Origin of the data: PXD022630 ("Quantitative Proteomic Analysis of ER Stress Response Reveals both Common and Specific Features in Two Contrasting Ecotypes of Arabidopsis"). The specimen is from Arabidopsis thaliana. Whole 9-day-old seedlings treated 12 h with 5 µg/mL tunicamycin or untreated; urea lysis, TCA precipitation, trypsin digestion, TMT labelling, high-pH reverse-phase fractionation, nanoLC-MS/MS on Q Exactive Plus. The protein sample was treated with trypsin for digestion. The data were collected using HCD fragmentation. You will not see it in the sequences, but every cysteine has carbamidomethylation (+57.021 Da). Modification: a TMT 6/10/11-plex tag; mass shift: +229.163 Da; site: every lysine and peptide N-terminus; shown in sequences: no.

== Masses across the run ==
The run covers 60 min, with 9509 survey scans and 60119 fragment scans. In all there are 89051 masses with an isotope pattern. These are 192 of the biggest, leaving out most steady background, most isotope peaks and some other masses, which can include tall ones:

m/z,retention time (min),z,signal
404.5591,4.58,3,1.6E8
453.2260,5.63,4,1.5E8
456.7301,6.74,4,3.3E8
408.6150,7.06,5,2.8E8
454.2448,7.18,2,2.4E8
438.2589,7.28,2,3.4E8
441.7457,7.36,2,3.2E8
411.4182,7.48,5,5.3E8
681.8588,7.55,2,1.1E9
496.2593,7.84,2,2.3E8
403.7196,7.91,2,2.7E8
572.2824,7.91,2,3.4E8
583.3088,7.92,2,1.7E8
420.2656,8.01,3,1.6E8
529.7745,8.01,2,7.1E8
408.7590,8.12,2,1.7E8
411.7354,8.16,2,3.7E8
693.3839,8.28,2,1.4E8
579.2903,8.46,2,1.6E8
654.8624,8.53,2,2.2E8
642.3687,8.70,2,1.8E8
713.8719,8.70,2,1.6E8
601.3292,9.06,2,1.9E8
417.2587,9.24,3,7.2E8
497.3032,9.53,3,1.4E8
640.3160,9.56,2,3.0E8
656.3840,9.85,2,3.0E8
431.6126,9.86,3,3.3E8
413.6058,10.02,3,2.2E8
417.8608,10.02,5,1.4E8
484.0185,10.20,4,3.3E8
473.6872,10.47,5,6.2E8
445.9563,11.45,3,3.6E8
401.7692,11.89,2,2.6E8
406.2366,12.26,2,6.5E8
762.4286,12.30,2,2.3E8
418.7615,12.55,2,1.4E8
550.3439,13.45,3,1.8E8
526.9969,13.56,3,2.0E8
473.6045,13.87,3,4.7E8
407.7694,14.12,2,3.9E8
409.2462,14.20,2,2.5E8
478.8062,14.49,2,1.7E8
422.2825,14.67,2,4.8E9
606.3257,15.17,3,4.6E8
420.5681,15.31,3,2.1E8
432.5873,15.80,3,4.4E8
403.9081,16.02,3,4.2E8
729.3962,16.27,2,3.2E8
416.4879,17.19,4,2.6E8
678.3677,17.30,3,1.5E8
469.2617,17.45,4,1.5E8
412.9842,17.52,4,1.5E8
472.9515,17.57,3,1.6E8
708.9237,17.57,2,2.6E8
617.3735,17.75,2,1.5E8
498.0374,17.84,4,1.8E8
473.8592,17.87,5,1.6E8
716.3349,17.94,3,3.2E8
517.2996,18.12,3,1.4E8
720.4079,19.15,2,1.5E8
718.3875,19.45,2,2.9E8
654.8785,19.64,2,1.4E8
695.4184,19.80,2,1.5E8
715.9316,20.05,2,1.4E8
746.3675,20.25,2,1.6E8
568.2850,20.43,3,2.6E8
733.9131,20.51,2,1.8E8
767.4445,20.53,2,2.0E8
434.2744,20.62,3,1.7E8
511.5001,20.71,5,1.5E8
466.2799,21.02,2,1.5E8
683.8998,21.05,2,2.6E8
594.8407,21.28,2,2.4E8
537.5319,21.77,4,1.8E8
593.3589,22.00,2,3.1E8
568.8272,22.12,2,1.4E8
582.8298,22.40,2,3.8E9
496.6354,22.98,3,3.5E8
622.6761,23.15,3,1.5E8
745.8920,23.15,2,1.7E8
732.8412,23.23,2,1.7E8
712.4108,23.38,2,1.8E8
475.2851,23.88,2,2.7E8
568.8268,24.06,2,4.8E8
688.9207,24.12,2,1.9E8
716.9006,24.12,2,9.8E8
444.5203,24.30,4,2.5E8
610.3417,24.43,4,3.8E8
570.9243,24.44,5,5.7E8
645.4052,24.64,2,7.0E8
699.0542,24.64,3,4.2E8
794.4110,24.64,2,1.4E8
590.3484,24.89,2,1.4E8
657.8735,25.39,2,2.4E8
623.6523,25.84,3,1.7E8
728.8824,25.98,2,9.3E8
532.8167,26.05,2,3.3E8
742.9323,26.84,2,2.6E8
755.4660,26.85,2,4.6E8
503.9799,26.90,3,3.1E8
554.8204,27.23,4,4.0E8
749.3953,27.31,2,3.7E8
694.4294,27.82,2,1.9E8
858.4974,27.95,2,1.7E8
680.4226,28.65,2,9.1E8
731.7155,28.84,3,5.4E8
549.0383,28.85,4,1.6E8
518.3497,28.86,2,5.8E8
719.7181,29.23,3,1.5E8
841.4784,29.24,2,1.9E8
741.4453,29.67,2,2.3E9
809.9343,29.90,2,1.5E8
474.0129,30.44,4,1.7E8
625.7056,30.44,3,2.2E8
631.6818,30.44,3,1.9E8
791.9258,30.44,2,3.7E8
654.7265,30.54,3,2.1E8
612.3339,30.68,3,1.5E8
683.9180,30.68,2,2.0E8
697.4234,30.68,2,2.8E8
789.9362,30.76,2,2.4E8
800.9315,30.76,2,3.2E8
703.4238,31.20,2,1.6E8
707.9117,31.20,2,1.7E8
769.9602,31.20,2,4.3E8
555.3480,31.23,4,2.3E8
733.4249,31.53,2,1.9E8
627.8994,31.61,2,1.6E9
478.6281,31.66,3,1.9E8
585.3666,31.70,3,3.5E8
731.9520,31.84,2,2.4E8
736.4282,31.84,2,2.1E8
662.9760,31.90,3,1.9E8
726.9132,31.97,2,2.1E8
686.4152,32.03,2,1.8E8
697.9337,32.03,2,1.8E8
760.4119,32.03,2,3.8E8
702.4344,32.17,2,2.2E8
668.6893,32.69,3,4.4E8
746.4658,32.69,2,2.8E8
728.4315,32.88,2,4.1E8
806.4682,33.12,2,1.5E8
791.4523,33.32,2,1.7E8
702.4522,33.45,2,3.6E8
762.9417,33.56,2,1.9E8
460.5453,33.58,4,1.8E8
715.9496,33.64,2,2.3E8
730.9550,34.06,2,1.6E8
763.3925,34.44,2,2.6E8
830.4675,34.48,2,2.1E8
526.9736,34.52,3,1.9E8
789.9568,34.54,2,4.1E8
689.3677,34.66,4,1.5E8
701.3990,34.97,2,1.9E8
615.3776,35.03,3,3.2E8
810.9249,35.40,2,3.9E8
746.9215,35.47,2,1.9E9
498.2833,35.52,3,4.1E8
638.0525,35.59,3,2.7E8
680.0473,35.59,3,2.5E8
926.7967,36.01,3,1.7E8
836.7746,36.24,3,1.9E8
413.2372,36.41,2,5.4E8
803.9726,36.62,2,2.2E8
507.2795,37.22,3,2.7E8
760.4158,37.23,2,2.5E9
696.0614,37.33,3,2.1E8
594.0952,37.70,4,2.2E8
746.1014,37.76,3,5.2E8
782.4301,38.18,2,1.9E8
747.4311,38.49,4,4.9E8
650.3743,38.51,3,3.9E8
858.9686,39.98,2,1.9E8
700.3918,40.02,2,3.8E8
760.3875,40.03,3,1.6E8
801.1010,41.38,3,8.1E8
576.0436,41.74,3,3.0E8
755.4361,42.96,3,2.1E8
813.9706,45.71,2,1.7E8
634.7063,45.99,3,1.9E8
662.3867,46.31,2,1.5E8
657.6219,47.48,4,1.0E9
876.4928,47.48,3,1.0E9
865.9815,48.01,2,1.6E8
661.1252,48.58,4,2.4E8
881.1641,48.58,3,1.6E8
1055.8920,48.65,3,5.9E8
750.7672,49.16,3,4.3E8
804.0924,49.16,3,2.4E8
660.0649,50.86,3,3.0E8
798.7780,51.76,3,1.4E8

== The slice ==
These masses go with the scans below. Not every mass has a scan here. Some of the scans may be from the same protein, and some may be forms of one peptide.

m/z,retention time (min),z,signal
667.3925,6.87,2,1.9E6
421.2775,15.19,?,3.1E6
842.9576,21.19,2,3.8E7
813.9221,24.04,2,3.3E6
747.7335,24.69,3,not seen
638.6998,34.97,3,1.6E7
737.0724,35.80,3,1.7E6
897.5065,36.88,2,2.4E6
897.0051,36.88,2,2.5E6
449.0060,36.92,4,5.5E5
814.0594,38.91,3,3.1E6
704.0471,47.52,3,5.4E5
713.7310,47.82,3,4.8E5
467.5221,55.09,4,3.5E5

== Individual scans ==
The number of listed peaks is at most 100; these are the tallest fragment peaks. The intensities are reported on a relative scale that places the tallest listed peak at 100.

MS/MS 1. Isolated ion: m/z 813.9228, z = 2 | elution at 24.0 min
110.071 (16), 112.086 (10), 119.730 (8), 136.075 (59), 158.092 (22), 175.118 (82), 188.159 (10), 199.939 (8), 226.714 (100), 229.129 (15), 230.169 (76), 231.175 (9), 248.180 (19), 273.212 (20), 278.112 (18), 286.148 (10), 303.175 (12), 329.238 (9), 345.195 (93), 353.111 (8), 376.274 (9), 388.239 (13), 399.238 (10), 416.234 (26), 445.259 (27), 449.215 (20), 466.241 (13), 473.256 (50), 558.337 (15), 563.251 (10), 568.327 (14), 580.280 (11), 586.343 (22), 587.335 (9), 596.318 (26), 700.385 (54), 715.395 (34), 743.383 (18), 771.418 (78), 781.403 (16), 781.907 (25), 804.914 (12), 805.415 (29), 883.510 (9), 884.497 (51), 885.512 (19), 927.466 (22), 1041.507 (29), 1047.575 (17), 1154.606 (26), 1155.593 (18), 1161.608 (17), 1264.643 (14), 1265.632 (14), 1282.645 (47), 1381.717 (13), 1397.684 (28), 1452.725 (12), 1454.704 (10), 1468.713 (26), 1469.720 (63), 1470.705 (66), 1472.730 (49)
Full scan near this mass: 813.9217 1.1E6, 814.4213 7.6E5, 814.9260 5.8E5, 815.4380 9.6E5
Best hit: DQLNALYNYGAR, probability 99%
Protein: GDSL esterase/lipase At1g29660 (At1g29660, Q9C7N5)
Assignments:
ion	m/z
y1	175.118
y3	303.175
y4	466.241
y5	580.280
y8	927.466
y9	1041.507
y10	1154.606
y11	1282.645
b1	345.195
b2	473.256
b3	586.343
b4	700.385
b5	771.418
b6	884.497
b7	1047.575
b8	1161.608
b10	1381.717
b11	1452.725
y1-NH3	158.092
y2-NH3	229.129
y3-NH3	286.148
y4-NH3	449.215
y5-NH3	563.251
y11-NH3	1265.632
b3-H2O	568.327
a2	445.259
a3	558.337
p-H2O++	804.914
p-NH3++	805.415
int YN	278.112
imm. R-NH3	112.086
imm. Y	136.075
whole tag	230.169
whole tag M+1	231.175
b6 M+1	885.512
y10 M+1	1155.593

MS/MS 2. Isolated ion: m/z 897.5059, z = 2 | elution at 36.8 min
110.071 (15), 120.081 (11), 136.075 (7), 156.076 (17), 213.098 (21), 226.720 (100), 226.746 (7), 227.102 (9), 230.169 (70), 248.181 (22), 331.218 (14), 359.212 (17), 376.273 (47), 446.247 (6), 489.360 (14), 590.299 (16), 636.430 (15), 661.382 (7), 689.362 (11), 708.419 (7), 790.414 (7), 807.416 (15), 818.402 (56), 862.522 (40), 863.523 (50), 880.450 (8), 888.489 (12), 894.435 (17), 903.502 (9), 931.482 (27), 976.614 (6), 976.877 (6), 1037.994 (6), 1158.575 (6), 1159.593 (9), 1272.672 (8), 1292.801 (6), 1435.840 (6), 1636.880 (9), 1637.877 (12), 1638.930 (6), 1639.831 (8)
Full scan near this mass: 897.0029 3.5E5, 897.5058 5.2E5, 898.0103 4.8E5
Best hit: ESGSVEIPEFLK via the M+1 peak, probability 99%
Protein: Cell division protein FtsZ homolog 2-1, chloroplastic (FTSZ2-1, O82533)
Assignments:
ion	m/z
y1	376.273
y2	489.360
y3	636.430
y5	862.522
b1	359.212
b2	446.247
b4	590.299
b5	689.362
b6	818.402
b7	931.482
a1	331.218
a6	790.414
a7	903.502
p-NH3++	888.489
imm. F	120.081
whole tag	230.169
y5 M+1	863.523

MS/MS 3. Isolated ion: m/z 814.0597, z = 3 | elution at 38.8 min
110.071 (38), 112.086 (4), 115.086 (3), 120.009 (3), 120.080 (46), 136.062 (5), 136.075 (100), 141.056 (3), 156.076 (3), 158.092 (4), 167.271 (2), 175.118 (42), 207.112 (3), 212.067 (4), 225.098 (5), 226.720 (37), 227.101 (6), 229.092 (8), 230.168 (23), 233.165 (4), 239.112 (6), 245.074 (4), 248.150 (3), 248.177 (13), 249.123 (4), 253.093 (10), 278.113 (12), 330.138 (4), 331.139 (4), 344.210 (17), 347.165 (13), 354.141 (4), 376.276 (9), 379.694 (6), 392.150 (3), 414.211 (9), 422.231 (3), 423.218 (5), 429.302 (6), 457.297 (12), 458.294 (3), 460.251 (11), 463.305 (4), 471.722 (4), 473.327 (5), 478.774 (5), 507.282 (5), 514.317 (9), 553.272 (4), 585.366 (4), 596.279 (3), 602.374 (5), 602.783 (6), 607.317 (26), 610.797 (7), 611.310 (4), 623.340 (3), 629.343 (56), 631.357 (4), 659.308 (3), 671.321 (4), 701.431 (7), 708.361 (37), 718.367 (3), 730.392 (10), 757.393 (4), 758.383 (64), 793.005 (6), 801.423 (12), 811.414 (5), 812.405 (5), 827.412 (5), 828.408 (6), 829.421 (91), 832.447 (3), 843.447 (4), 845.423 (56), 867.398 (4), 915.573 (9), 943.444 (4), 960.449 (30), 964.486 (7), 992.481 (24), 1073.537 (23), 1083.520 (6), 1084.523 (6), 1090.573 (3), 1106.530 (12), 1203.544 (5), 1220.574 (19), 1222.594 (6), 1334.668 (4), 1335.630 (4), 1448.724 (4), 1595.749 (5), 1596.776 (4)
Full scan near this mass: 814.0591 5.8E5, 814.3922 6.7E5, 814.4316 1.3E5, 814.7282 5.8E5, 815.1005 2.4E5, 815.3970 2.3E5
Best hit: NLGDEAYNNFLDHTFLGDR, probability 99%
Protein: Uncharacterized protein (DL4070W, F4JKZ9)
Assignments:
ion	m/z
y1	175.118
y3	347.165
y4	460.251
y5	607.317
y6	708.361
y7	845.423
y7++	423.218
y8	960.449
y9	1073.537
y10++	610.797
y11	1334.668
b1	344.210
b2	457.297
b3	514.317
b4	629.343
b5	758.383
b6	829.421
b7	992.481
b8	1106.530
b9	1220.574
b12	1595.749
y1-NH3	158.092
y3-NH3	330.138
y7-H2O	827.412
y7-NH3	828.408
y7-H2O++	414.211
y8-H2O++	471.722
y11-NH3++	659.308
b6-H2O	811.414
b6-NH3	812.405
b9-NH3	1203.544
a2	429.302
a5	730.392
a6	801.423
a7	964.486
int DH-CO	225.098
int NN	229.092
int HT	239.112
int DE	245.074
int TF	249.123
int DH	253.093
int YN	278.113
int DHT	354.141
int YNN	392.150
imm. H	110.071
imm. R-NH3	112.086
imm. F	120.080
imm. Y	136.075
whole tag	230.168
b2 M+1	458.294
b12 M+1	1596.776

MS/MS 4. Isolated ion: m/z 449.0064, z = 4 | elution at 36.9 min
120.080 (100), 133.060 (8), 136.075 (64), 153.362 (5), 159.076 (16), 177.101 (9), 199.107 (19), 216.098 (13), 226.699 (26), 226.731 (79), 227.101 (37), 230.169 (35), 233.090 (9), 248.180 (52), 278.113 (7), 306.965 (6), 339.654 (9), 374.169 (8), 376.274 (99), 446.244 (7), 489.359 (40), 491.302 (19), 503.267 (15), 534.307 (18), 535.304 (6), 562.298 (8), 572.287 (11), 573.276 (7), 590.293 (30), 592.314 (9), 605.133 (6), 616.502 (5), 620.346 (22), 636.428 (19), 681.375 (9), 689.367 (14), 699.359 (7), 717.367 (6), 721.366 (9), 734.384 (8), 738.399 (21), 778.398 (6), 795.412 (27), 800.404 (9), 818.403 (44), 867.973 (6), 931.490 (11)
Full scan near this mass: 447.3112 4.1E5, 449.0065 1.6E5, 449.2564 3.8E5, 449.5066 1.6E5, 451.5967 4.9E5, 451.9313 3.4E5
Best hit: ESGSVEIPEFLK, probability 99%
Protein: Cell division protein FtsZ homolog 2-1, chloroplastic (FTSZ2-1, O82533)
Assignments:
ion	m/z
y1	376.274
y2	489.359
y3	636.428
b2	446.244
b3	503.267
b4	590.293
b5	689.367
b6	818.403
b7	931.490
b4-H2O	572.287
b6-H2O	800.404
a4	562.298
int PE-CO	199.107
int PE	227.101
int PEF	374.169
imm. F	120.080
whole tag	230.169

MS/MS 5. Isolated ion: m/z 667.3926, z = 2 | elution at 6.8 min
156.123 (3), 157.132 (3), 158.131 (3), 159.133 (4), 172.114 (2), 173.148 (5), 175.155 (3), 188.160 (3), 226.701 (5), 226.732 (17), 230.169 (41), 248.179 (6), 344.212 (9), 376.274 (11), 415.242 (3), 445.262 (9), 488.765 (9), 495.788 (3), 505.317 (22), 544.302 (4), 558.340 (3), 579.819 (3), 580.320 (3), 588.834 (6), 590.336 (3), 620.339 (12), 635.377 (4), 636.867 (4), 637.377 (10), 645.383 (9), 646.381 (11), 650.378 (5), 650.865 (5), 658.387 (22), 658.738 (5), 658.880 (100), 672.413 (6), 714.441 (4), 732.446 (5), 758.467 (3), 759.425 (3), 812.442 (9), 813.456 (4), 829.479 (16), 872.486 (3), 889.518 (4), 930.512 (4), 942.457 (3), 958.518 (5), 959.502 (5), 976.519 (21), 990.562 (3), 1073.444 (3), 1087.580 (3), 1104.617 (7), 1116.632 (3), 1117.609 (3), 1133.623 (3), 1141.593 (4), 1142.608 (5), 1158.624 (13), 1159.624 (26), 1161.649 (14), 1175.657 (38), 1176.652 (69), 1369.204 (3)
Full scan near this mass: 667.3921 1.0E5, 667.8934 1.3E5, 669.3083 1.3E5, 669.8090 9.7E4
Best hit: NTIRDEK, probability 99%
Protein: Heat shock 70 kDa protein 3 (HSP70-3, O65719) (or a close relative)
Assignments:
ion	m/z
y1	376.274
y2	505.317
y3	620.339
y5	889.518
y6	990.562
y6++	495.788
b1	344.212
b2	445.262
b3	558.340
b4	714.441
b5	829.479
b5++	415.242
b6	958.518
y4-NH3	759.425
y5-NH3	872.486
b5-NH3	812.442
a6	930.512
p-H2O++	658.387
p-NH3++	658.880
whole tag	230.169
b5-NH3 M+1	813.456

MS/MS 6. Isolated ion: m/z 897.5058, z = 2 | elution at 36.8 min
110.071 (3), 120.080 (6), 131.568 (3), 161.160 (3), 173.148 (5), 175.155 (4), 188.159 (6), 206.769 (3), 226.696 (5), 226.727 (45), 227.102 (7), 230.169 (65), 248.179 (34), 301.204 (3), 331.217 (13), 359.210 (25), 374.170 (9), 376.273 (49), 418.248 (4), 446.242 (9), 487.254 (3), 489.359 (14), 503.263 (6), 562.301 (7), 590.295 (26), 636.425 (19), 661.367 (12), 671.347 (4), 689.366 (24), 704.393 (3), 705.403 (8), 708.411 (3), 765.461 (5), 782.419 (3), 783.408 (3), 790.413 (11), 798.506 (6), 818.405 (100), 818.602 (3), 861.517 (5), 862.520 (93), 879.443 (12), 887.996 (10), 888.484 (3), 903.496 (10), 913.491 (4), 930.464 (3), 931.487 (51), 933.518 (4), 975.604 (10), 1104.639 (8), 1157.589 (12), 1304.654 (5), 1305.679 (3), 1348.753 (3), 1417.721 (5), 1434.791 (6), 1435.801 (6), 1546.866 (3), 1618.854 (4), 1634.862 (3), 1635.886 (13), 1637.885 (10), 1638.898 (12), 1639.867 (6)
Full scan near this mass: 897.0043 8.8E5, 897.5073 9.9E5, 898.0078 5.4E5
Best hit: ESGSVEIPEFLK via the M+1 peak, probability 99%
Protein: Cell division protein FtsZ homolog 2-1, chloroplastic (FTSZ2-1, O82533)
Assignments:
ion	m/z
y1	376.273
y2	489.359
y3	636.425
y4	765.461
y5	862.520
y6	975.604
y7	1104.639
y11	1434.791
b1	359.210
b2	446.242
b3	503.263
b4	590.295
b5	689.366
b6	818.405
b7	931.487
b9	1157.589
b10	1304.654
b11	1417.721
b5-H2O	671.347
a1	331.217
a2	418.248
a4	562.301
a5	661.367
a6	790.413
a7	903.496
p-H2O++	887.996
p-NH3++	888.484
int PE	227.102
int PEF	374.170
int IPEF	487.254
imm. F	120.080
whole tag	230.169
b10 M+1	1305.679
y11 M+1	1435.801

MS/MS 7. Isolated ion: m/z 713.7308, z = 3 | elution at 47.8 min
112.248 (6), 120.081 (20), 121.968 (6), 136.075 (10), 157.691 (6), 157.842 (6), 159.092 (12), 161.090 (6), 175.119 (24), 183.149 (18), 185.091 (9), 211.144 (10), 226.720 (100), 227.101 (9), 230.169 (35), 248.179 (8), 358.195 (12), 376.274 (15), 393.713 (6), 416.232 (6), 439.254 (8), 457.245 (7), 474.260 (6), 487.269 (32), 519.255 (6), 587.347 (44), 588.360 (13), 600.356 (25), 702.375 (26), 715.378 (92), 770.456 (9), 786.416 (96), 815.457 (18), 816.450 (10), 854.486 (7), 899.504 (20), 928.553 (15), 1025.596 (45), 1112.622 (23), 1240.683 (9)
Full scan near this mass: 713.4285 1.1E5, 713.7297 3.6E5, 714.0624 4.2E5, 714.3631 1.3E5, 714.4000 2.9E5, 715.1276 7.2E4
Best hit: DAALN(+0.98)AIQSPLLDIGIER, probability 99%
Protein: Cell division protein FtsZ homolog 2-1, chloroplastic (FTSZ2-1, O82533) (or a close relative)
Assignments:
ion	m/z
y1	175.119
y4	474.260
y5	587.347
y6	702.375
y7	815.457
y8	928.553
y9	1025.596
y10	1112.622
y11	1240.683
b2	416.232
b3	487.269
b4	600.356
b5	715.378
b6	786.416
b7	899.504
y4-NH3	457.245
int PL-CO	183.149
int SP	185.091
int PL	211.144
int PLLD	439.254
whole tag	230.169
y5 M+1	588.360
y7 M+1	816.450

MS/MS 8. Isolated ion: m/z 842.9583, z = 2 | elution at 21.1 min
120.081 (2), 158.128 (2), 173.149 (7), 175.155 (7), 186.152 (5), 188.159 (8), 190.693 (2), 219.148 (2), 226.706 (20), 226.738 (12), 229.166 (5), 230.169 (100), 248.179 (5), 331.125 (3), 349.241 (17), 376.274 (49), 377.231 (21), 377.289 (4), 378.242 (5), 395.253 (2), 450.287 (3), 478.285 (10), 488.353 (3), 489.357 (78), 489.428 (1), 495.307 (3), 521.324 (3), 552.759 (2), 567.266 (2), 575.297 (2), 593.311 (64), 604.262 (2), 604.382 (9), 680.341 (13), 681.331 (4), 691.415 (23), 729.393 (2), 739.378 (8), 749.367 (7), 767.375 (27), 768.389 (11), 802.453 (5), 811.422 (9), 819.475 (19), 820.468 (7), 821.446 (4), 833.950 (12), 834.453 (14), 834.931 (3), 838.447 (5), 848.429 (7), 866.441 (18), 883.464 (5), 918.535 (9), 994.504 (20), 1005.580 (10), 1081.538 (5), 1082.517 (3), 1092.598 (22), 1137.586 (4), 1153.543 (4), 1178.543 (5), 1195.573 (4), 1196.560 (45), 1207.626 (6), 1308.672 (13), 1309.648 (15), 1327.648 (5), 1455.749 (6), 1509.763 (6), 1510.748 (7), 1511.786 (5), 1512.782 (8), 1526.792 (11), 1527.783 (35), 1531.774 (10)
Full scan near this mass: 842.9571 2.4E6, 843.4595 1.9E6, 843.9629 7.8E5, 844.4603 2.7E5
Best hit: FTDSSVQSDIK, probability 99%
Protein: Heat shock 70 kDa protein 3 (HSP70-3, O65719)
Assignments:
ion	m/z
y1	376.274
y2	489.357
y3	604.382
y4	691.415
y5	819.475
y6	918.535
y7	1005.580
y8	1092.598
y9	1207.626
y10	1308.672
b1	377.231
b2	478.285
b3	593.311
b4	680.341
b5	767.375
b6	866.441
b7	994.504
b8	1081.538
b9	1196.560
b10	1309.648
y5-NH3	802.453
b3-H2O	575.297
b5-H2O	749.367
b6-H2O	848.429
b9-H2O	1178.543
a1	349.241
a2	450.287
a5	739.378
a6	838.447
p-H2O++	833.950
p-NH3++	834.453
int QSD	331.125
imm. F	120.081
whole tag	230.169
b5 M+1	768.389
y5 M+1	820.468

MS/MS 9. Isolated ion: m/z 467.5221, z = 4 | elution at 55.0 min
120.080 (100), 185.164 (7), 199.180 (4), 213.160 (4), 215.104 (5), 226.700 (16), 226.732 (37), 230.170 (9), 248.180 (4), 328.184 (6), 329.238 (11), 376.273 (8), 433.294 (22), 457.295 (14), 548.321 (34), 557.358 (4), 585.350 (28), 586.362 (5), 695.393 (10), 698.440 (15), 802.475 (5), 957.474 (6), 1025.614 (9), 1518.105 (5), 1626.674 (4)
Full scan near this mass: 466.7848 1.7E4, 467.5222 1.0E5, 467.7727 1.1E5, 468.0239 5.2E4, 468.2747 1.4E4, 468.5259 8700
Best hit: VQQLLVDFFN(+0.98)GK, probability 99%
Protein: Heat shock 70 kDa protein 3 (HSP70-3, O65719)
Assignments:
ion	m/z
y1	376.273
y2	433.294
y3	548.321
y4	695.393
y6	957.474
b1	329.238
b2	457.295
b3	585.350
b4	698.440
b7	1025.614
a3	557.358
int LV-CO	185.164
int LV	213.160
int VD	215.104
int LVD	328.184
imm. F	120.080
whole tag	230.170
b3 M+1	586.362

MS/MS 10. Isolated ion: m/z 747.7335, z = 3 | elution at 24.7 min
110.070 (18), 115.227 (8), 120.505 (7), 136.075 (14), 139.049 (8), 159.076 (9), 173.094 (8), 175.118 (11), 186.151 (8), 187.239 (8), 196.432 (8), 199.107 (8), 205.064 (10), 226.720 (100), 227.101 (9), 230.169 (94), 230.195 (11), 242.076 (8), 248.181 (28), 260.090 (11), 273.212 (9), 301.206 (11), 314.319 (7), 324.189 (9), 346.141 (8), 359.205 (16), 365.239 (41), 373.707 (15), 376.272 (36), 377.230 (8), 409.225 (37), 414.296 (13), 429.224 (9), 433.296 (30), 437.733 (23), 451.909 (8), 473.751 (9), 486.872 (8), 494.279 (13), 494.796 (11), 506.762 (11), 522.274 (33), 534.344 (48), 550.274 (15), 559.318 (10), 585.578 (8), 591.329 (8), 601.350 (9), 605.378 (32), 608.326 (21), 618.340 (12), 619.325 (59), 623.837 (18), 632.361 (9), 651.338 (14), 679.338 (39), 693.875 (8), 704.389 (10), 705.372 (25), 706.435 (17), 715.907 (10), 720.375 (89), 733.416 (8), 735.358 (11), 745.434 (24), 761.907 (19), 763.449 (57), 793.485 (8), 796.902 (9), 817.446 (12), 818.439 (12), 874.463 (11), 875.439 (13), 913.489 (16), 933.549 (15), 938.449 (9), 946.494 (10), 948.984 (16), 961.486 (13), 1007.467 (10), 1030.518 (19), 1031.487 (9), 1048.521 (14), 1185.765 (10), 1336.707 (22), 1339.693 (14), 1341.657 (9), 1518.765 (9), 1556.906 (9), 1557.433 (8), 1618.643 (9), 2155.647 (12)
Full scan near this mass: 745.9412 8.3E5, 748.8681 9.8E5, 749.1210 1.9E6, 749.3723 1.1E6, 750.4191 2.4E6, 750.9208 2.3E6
Best hit: AIM(+15.99)ANAGSSLM(+15.99)GIGTATGK, probability 99%
Protein: Cell division protein FtsZ homolog 2-1, chloroplastic (FTSZ2-1, O82533) (or a close relative)
Assignments:
ion	m/z
y1	376.272
y2	433.296
y3	534.344
y4	605.378
y5	706.435
y6	763.449
y8	933.549
b1	301.206
b2	414.296
b4	632.361
b6	817.446
b7	874.463
b8	961.486
b9	1048.521
y6-H2O	745.434
y6-NH3++	373.707
y15-NH3++	796.902
b9-H2O	1030.518
b9-NH3	1031.487
b14-NH3	1518.765
a1	273.212
whole tag	230.169
b6 M+1	818.439

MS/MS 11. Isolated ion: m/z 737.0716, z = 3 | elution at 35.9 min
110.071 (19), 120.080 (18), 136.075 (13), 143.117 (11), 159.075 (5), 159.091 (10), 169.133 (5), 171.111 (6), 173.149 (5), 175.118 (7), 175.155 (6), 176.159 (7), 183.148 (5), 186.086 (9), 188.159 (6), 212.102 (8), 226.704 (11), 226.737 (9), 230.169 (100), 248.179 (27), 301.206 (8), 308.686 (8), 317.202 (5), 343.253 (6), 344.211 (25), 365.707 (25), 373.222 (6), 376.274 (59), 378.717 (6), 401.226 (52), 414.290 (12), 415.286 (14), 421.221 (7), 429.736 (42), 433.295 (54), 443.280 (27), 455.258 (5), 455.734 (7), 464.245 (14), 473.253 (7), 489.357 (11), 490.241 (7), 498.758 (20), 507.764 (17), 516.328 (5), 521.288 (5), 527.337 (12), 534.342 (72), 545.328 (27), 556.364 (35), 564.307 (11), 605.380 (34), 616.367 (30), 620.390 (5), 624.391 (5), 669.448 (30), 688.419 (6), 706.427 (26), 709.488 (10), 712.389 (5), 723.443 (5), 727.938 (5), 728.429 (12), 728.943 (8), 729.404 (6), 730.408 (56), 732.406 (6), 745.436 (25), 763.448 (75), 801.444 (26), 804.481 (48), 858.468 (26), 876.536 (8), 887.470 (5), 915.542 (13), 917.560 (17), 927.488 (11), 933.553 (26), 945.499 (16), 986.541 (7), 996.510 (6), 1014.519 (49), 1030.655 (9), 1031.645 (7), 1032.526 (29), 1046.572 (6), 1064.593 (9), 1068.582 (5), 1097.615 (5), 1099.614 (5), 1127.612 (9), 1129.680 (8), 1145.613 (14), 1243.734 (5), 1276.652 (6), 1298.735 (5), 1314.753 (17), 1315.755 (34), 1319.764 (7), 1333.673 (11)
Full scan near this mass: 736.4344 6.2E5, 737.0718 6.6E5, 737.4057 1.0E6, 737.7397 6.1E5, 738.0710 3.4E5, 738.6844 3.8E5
Against scan 10, the neutral mass is about 31.99 Da lighter. The peaks in common include scan 10's b2, y1, y2, y3, y4, y5, y6 and y8.
Best hit: AIMANAGSSLMGIGTATGK, probability 99%
Protein: Cell division protein FtsZ homolog 2-1, chloroplastic (FTSZ2-1, O82533) (or a close relative)
Assignments:
ion	m/z
y1	376.274
y2	433.295
y3	534.342
y4	605.380
y5	706.427
y6	763.448
y7	876.536
y8	933.553
y9	1064.593
b1	301.206
b2	414.290
b3	545.328
b4	616.367
b5	730.408
b6	801.444
b7	858.468
b8	945.499
b9	1032.526
b10	1145.613
b11	1276.652
b12	1333.673
y2-H2O	415.286
y3-H2O	516.328
y5-H2O	688.419
y6-H2O	745.436
y6-H2O++	373.222
y8-H2O	915.542
b8-H2O	927.488
b9-H2O	1014.519
b10-H2O	1127.612
int GI-CO	143.117
int GT	159.075
int GI	171.111
int AN	186.086
whole tag	230.169

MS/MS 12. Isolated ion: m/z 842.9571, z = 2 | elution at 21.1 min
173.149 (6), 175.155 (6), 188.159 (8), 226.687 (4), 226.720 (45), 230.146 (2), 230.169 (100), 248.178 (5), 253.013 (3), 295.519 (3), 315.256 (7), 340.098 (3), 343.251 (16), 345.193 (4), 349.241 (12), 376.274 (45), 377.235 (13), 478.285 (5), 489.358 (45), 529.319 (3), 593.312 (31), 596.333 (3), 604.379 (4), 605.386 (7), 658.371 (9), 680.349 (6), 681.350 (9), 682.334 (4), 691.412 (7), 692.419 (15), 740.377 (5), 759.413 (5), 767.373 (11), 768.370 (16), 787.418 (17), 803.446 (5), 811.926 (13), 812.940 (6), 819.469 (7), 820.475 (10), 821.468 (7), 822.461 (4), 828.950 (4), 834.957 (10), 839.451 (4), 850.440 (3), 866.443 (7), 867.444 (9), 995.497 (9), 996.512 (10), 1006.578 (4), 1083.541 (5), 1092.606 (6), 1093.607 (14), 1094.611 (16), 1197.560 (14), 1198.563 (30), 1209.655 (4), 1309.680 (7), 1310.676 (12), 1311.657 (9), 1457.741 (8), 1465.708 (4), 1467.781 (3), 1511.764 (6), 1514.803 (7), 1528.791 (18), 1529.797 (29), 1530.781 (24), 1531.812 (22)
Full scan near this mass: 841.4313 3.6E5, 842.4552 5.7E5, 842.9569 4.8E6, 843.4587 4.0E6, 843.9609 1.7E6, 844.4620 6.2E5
The same precursor as scan 8 and at about the same time. Shared peaks include that scan's b5, b6, y1, y2, y3, y4, y5 and y8.
Best hit: FTDSSVQSDIK, probability 99%
Protein: Heat shock 70 kDa protein 3 (HSP70-3, O65719)
Assignments:
ion	m/z
y1	376.274
y2	489.358
y3	604.379
y4	691.412
y5	819.469
y8	1092.606
b1	377.235
b2	478.285
b3	593.312
b4	680.349
b5	767.373
b6	866.443
a1	349.241
whole tag	230.169

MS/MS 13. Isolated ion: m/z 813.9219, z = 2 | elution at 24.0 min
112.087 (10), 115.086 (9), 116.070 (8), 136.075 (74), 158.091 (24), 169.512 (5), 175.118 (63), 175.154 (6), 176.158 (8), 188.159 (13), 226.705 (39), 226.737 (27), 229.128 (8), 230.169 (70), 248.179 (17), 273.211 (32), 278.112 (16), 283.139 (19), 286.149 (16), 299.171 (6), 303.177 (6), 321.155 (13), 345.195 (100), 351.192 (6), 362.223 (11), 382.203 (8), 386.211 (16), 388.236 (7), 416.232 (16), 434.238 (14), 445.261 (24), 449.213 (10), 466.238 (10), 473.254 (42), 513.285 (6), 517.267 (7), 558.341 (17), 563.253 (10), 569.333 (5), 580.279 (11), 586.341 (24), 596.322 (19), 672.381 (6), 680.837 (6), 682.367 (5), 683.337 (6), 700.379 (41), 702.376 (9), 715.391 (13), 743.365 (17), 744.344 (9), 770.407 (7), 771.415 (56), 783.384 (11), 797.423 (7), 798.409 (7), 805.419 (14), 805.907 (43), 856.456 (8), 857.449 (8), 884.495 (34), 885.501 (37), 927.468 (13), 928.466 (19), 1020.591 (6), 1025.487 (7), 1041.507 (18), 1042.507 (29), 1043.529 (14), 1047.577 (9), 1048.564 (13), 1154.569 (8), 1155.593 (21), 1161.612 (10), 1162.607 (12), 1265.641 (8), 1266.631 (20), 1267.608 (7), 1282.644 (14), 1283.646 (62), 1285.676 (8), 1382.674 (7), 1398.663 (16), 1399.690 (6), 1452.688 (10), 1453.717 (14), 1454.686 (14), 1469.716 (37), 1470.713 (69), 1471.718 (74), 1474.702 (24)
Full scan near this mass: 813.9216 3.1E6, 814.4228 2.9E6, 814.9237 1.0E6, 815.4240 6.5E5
The same precursor as scan 1 and at about the same time. Shared peaks include scan 1's b8, y1, y3, y4, y5, y8, y9 and y11.
Best hit: DQLNALYNYGAR, probability 99%
Protein: GDSL esterase/lipase At1g29660 (At1g29660, Q9C7N5)
Assignments:
ion	m/z
y1	175.118
y3	303.177
y4	466.238
y5	580.279
y8	927.468
y9	1041.507
y10	1154.569
y11	1282.644
b1	345.195
b2	473.254
b3	586.341
b4	700.379
b5	771.415
b6	884.495
b7	1047.577
b8	1161.612
y1-NH3	158.091
y2-NH3	229.128
y3-NH3	286.149
y4-NH3	449.213
y5-NH3	563.253
y11-NH3	1265.641
b4-H2O	682.367
b4-NH3	683.337
a2	445.261
a3	558.341
a4	672.381
p-NH3++	805.419
int YN	278.112
int LNA	299.171
imm. R-NH3	112.087
imm. Y	136.075
whole tag	230.169
b6 M+1	885.501
b8 M+1	1162.607

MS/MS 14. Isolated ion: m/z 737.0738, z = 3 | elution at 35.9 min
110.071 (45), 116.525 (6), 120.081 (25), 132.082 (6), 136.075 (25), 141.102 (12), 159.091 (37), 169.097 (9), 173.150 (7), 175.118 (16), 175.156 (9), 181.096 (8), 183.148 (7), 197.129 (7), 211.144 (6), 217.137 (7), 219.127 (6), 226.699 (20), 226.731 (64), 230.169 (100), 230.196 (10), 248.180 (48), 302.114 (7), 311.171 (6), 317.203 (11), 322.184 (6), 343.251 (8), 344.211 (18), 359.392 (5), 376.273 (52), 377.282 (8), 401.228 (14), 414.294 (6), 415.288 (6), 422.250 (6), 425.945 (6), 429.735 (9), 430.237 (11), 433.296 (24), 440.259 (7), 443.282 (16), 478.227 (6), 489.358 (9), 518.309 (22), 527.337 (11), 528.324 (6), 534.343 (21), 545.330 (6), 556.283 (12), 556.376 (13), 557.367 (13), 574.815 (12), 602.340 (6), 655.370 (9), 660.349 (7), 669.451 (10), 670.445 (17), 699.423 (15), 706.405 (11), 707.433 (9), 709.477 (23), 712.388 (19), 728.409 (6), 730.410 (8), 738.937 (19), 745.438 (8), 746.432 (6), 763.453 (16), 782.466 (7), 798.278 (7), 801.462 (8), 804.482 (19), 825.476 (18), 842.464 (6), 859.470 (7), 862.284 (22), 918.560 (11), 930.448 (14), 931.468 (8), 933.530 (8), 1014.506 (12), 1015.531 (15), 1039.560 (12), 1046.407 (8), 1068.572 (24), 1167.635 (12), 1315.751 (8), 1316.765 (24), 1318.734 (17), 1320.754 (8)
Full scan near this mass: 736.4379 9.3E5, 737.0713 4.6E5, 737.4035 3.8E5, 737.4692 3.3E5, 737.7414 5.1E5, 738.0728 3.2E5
Same precursor as scan 11 and at about the same time. Shared peaks include that scan's b2, b3, b5, b6, y1, y2, y3 and y6.
Best hit: AIMANAGSSLMGIGTATGK, probability 99%
Protein: Cell division protein FtsZ homolog 2-1, chloroplastic (FTSZ2-1, O82533) (or a close relative)
Assignments:
ion	m/z
y1	376.273
y2	433.296
y3	534.343
y6	763.453
y8	933.530
b2	414.294
b3	545.330
b5	730.410
b6	801.462
y2-H2O	415.288
y6-H2O	745.438
y6-NH3	746.432
b5-H2O	712.388
b9-H2O	1014.506
b9-NH3	1015.531
whole tag	230.169
y1 M+1	377.282

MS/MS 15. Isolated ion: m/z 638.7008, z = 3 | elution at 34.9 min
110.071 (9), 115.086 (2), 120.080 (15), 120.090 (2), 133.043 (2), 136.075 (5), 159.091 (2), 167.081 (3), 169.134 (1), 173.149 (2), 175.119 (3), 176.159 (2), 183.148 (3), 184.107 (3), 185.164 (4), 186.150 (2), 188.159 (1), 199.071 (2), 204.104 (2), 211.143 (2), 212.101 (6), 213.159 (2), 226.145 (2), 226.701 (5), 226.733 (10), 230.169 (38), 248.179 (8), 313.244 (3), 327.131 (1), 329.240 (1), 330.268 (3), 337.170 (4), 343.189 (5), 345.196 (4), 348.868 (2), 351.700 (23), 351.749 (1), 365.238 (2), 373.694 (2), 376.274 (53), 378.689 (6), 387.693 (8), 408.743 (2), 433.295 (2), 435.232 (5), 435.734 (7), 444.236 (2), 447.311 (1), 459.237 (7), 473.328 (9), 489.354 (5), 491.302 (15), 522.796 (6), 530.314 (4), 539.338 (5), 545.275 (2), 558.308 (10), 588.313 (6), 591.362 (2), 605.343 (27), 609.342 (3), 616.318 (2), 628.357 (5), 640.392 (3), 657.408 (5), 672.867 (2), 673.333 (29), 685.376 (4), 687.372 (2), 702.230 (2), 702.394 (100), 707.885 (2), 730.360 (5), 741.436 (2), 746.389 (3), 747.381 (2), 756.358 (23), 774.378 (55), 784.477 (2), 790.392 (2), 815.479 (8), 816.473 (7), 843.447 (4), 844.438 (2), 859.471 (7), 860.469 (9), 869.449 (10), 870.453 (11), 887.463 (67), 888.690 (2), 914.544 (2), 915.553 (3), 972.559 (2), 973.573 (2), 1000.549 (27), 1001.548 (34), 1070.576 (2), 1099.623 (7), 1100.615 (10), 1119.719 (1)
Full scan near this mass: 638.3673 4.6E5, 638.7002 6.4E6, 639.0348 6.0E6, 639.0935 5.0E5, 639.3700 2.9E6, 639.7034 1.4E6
Best hit: DNVDTLIVIPNDK, probability 99%
Protein: Cell division protein FtsZ homolog 2-1, chloroplastic (FTSZ2-1, O82533) (or a close relative)
Assignments:
ion	m/z
y1	376.274
y2	491.302
y3	605.343
y4	702.394
y4++	351.700
y5	815.479
y6	914.544
b1	345.196
b2	459.237
b3	558.308
b4	673.333
b5	774.378
b6	887.463
b7	1000.549
b8	1099.623
y3-NH3	588.313
y4-NH3	685.376
y4-NH3++	343.189
b6-H2O	869.449
a3	530.314
a5	746.389
a6	859.471
a7	972.559
int IP-CO	183.148
int PN-CO	184.107
int IV-CO	185.164
int IP	211.143
int PN	212.101
int IV	213.159
int PND	327.131
whole tag	230.169
a5 M+1	747.381
y5 M+1	816.473
a7 M+1	973.573

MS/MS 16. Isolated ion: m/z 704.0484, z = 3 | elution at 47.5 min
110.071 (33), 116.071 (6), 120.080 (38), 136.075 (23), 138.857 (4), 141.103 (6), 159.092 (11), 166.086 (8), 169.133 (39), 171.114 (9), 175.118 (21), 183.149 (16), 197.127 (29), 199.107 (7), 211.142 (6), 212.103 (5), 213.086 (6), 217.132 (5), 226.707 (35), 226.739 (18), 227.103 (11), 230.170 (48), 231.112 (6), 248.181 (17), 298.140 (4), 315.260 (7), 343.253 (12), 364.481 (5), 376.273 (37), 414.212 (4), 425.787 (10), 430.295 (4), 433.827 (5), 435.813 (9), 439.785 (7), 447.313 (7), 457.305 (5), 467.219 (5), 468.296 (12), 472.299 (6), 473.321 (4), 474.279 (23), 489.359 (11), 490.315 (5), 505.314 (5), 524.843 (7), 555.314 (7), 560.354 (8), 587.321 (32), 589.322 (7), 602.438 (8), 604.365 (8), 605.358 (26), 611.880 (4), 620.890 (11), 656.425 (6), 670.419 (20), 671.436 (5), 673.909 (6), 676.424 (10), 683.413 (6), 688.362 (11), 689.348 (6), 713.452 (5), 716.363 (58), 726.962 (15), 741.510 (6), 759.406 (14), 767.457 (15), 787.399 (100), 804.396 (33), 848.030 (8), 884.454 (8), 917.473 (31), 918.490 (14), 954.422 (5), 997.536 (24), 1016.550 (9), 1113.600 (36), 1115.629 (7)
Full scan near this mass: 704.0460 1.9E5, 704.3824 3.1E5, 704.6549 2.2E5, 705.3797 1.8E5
Best hit: IEDEAPLPVISQDWLR, probability 99%
Protein: E2 ubiquitin-conjugating enzyme (AT9943_LOCUS12879, A0A7G2EVM4)
Assignments:
ion	m/z
y1	175.118
y3	474.279
y6	804.396
y7	917.473
y8	1016.550
y9	1113.600
b1	343.253
b2	472.299
b3	587.321
b4	716.363
b5	787.399
b6	884.454
b7	997.536
a1	315.260
a4	688.362
a5	759.406
int EAP	298.140
imm. W	159.092
whole tag	230.170
y7 M+1	918.490

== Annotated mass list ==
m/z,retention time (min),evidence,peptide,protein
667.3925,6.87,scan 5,NTIRDEK,HSP70-3 (or a close relative)
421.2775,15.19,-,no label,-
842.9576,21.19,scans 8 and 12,FTDSSVQSDIK,HSP70-3
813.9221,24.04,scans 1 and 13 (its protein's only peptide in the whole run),DQLNALYNYGAR,At1g29660 (rests on one peptide)
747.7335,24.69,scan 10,AIM(+15.99)ANAGSSLM(+15.99)GIGTATGK,FTSZ2-1 (or a close relative)
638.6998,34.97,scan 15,DNVDTLIVIPNDK,FTSZ2-1 (or a close relative)
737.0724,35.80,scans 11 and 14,AIMANAGSSLMGIGTATGK,FTSZ2-1 (or a close relative)
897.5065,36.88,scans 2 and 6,ESGSVEIPEFLK via the M+1 peak,FTSZ2-1
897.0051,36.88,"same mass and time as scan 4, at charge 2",ESGSVEIPEFLK,FTSZ2-1
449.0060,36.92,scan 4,ESGSVEIPEFLK,FTSZ2-1
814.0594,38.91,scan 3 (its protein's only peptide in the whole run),NLGDEAYNNFLDHTFLGDR,Uncharacterized protein (F4JKZ9) (rests on one peptide)
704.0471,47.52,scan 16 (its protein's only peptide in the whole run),IEDEAPLPVISQDWLR,E2 ubiquitin-conjugating enzyme (A0A7G2EVM4) (rests on one peptide)
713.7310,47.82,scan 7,DAALN(+0.98)AIQSPLLDIGIER,FTSZ2-1 (or a close relative)
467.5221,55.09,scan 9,VQQLLVDFFN(+0.98)GK,HSP70-3

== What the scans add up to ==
- Scans 2, 4, 6, 7, 10, 11, 14 and 15: 4 peptides of Cell division protein FtsZ homolog 2-1, chloroplastic (FTSZ2-1, O82533). These scans cover residues 265-277, 325-343, 348-365 and 457-468 of its 478 residues. 3 of the peptides could also come from a close relative.
- Scans 5, 8, 9 and 12: 3 peptides of Heat shock 70 kDa protein 3 (HSP70-3, O65719). These scans cover residues 81-91, 352-363 and 557-563 of its 649 residues. 1 of the peptides could also come from a close relative.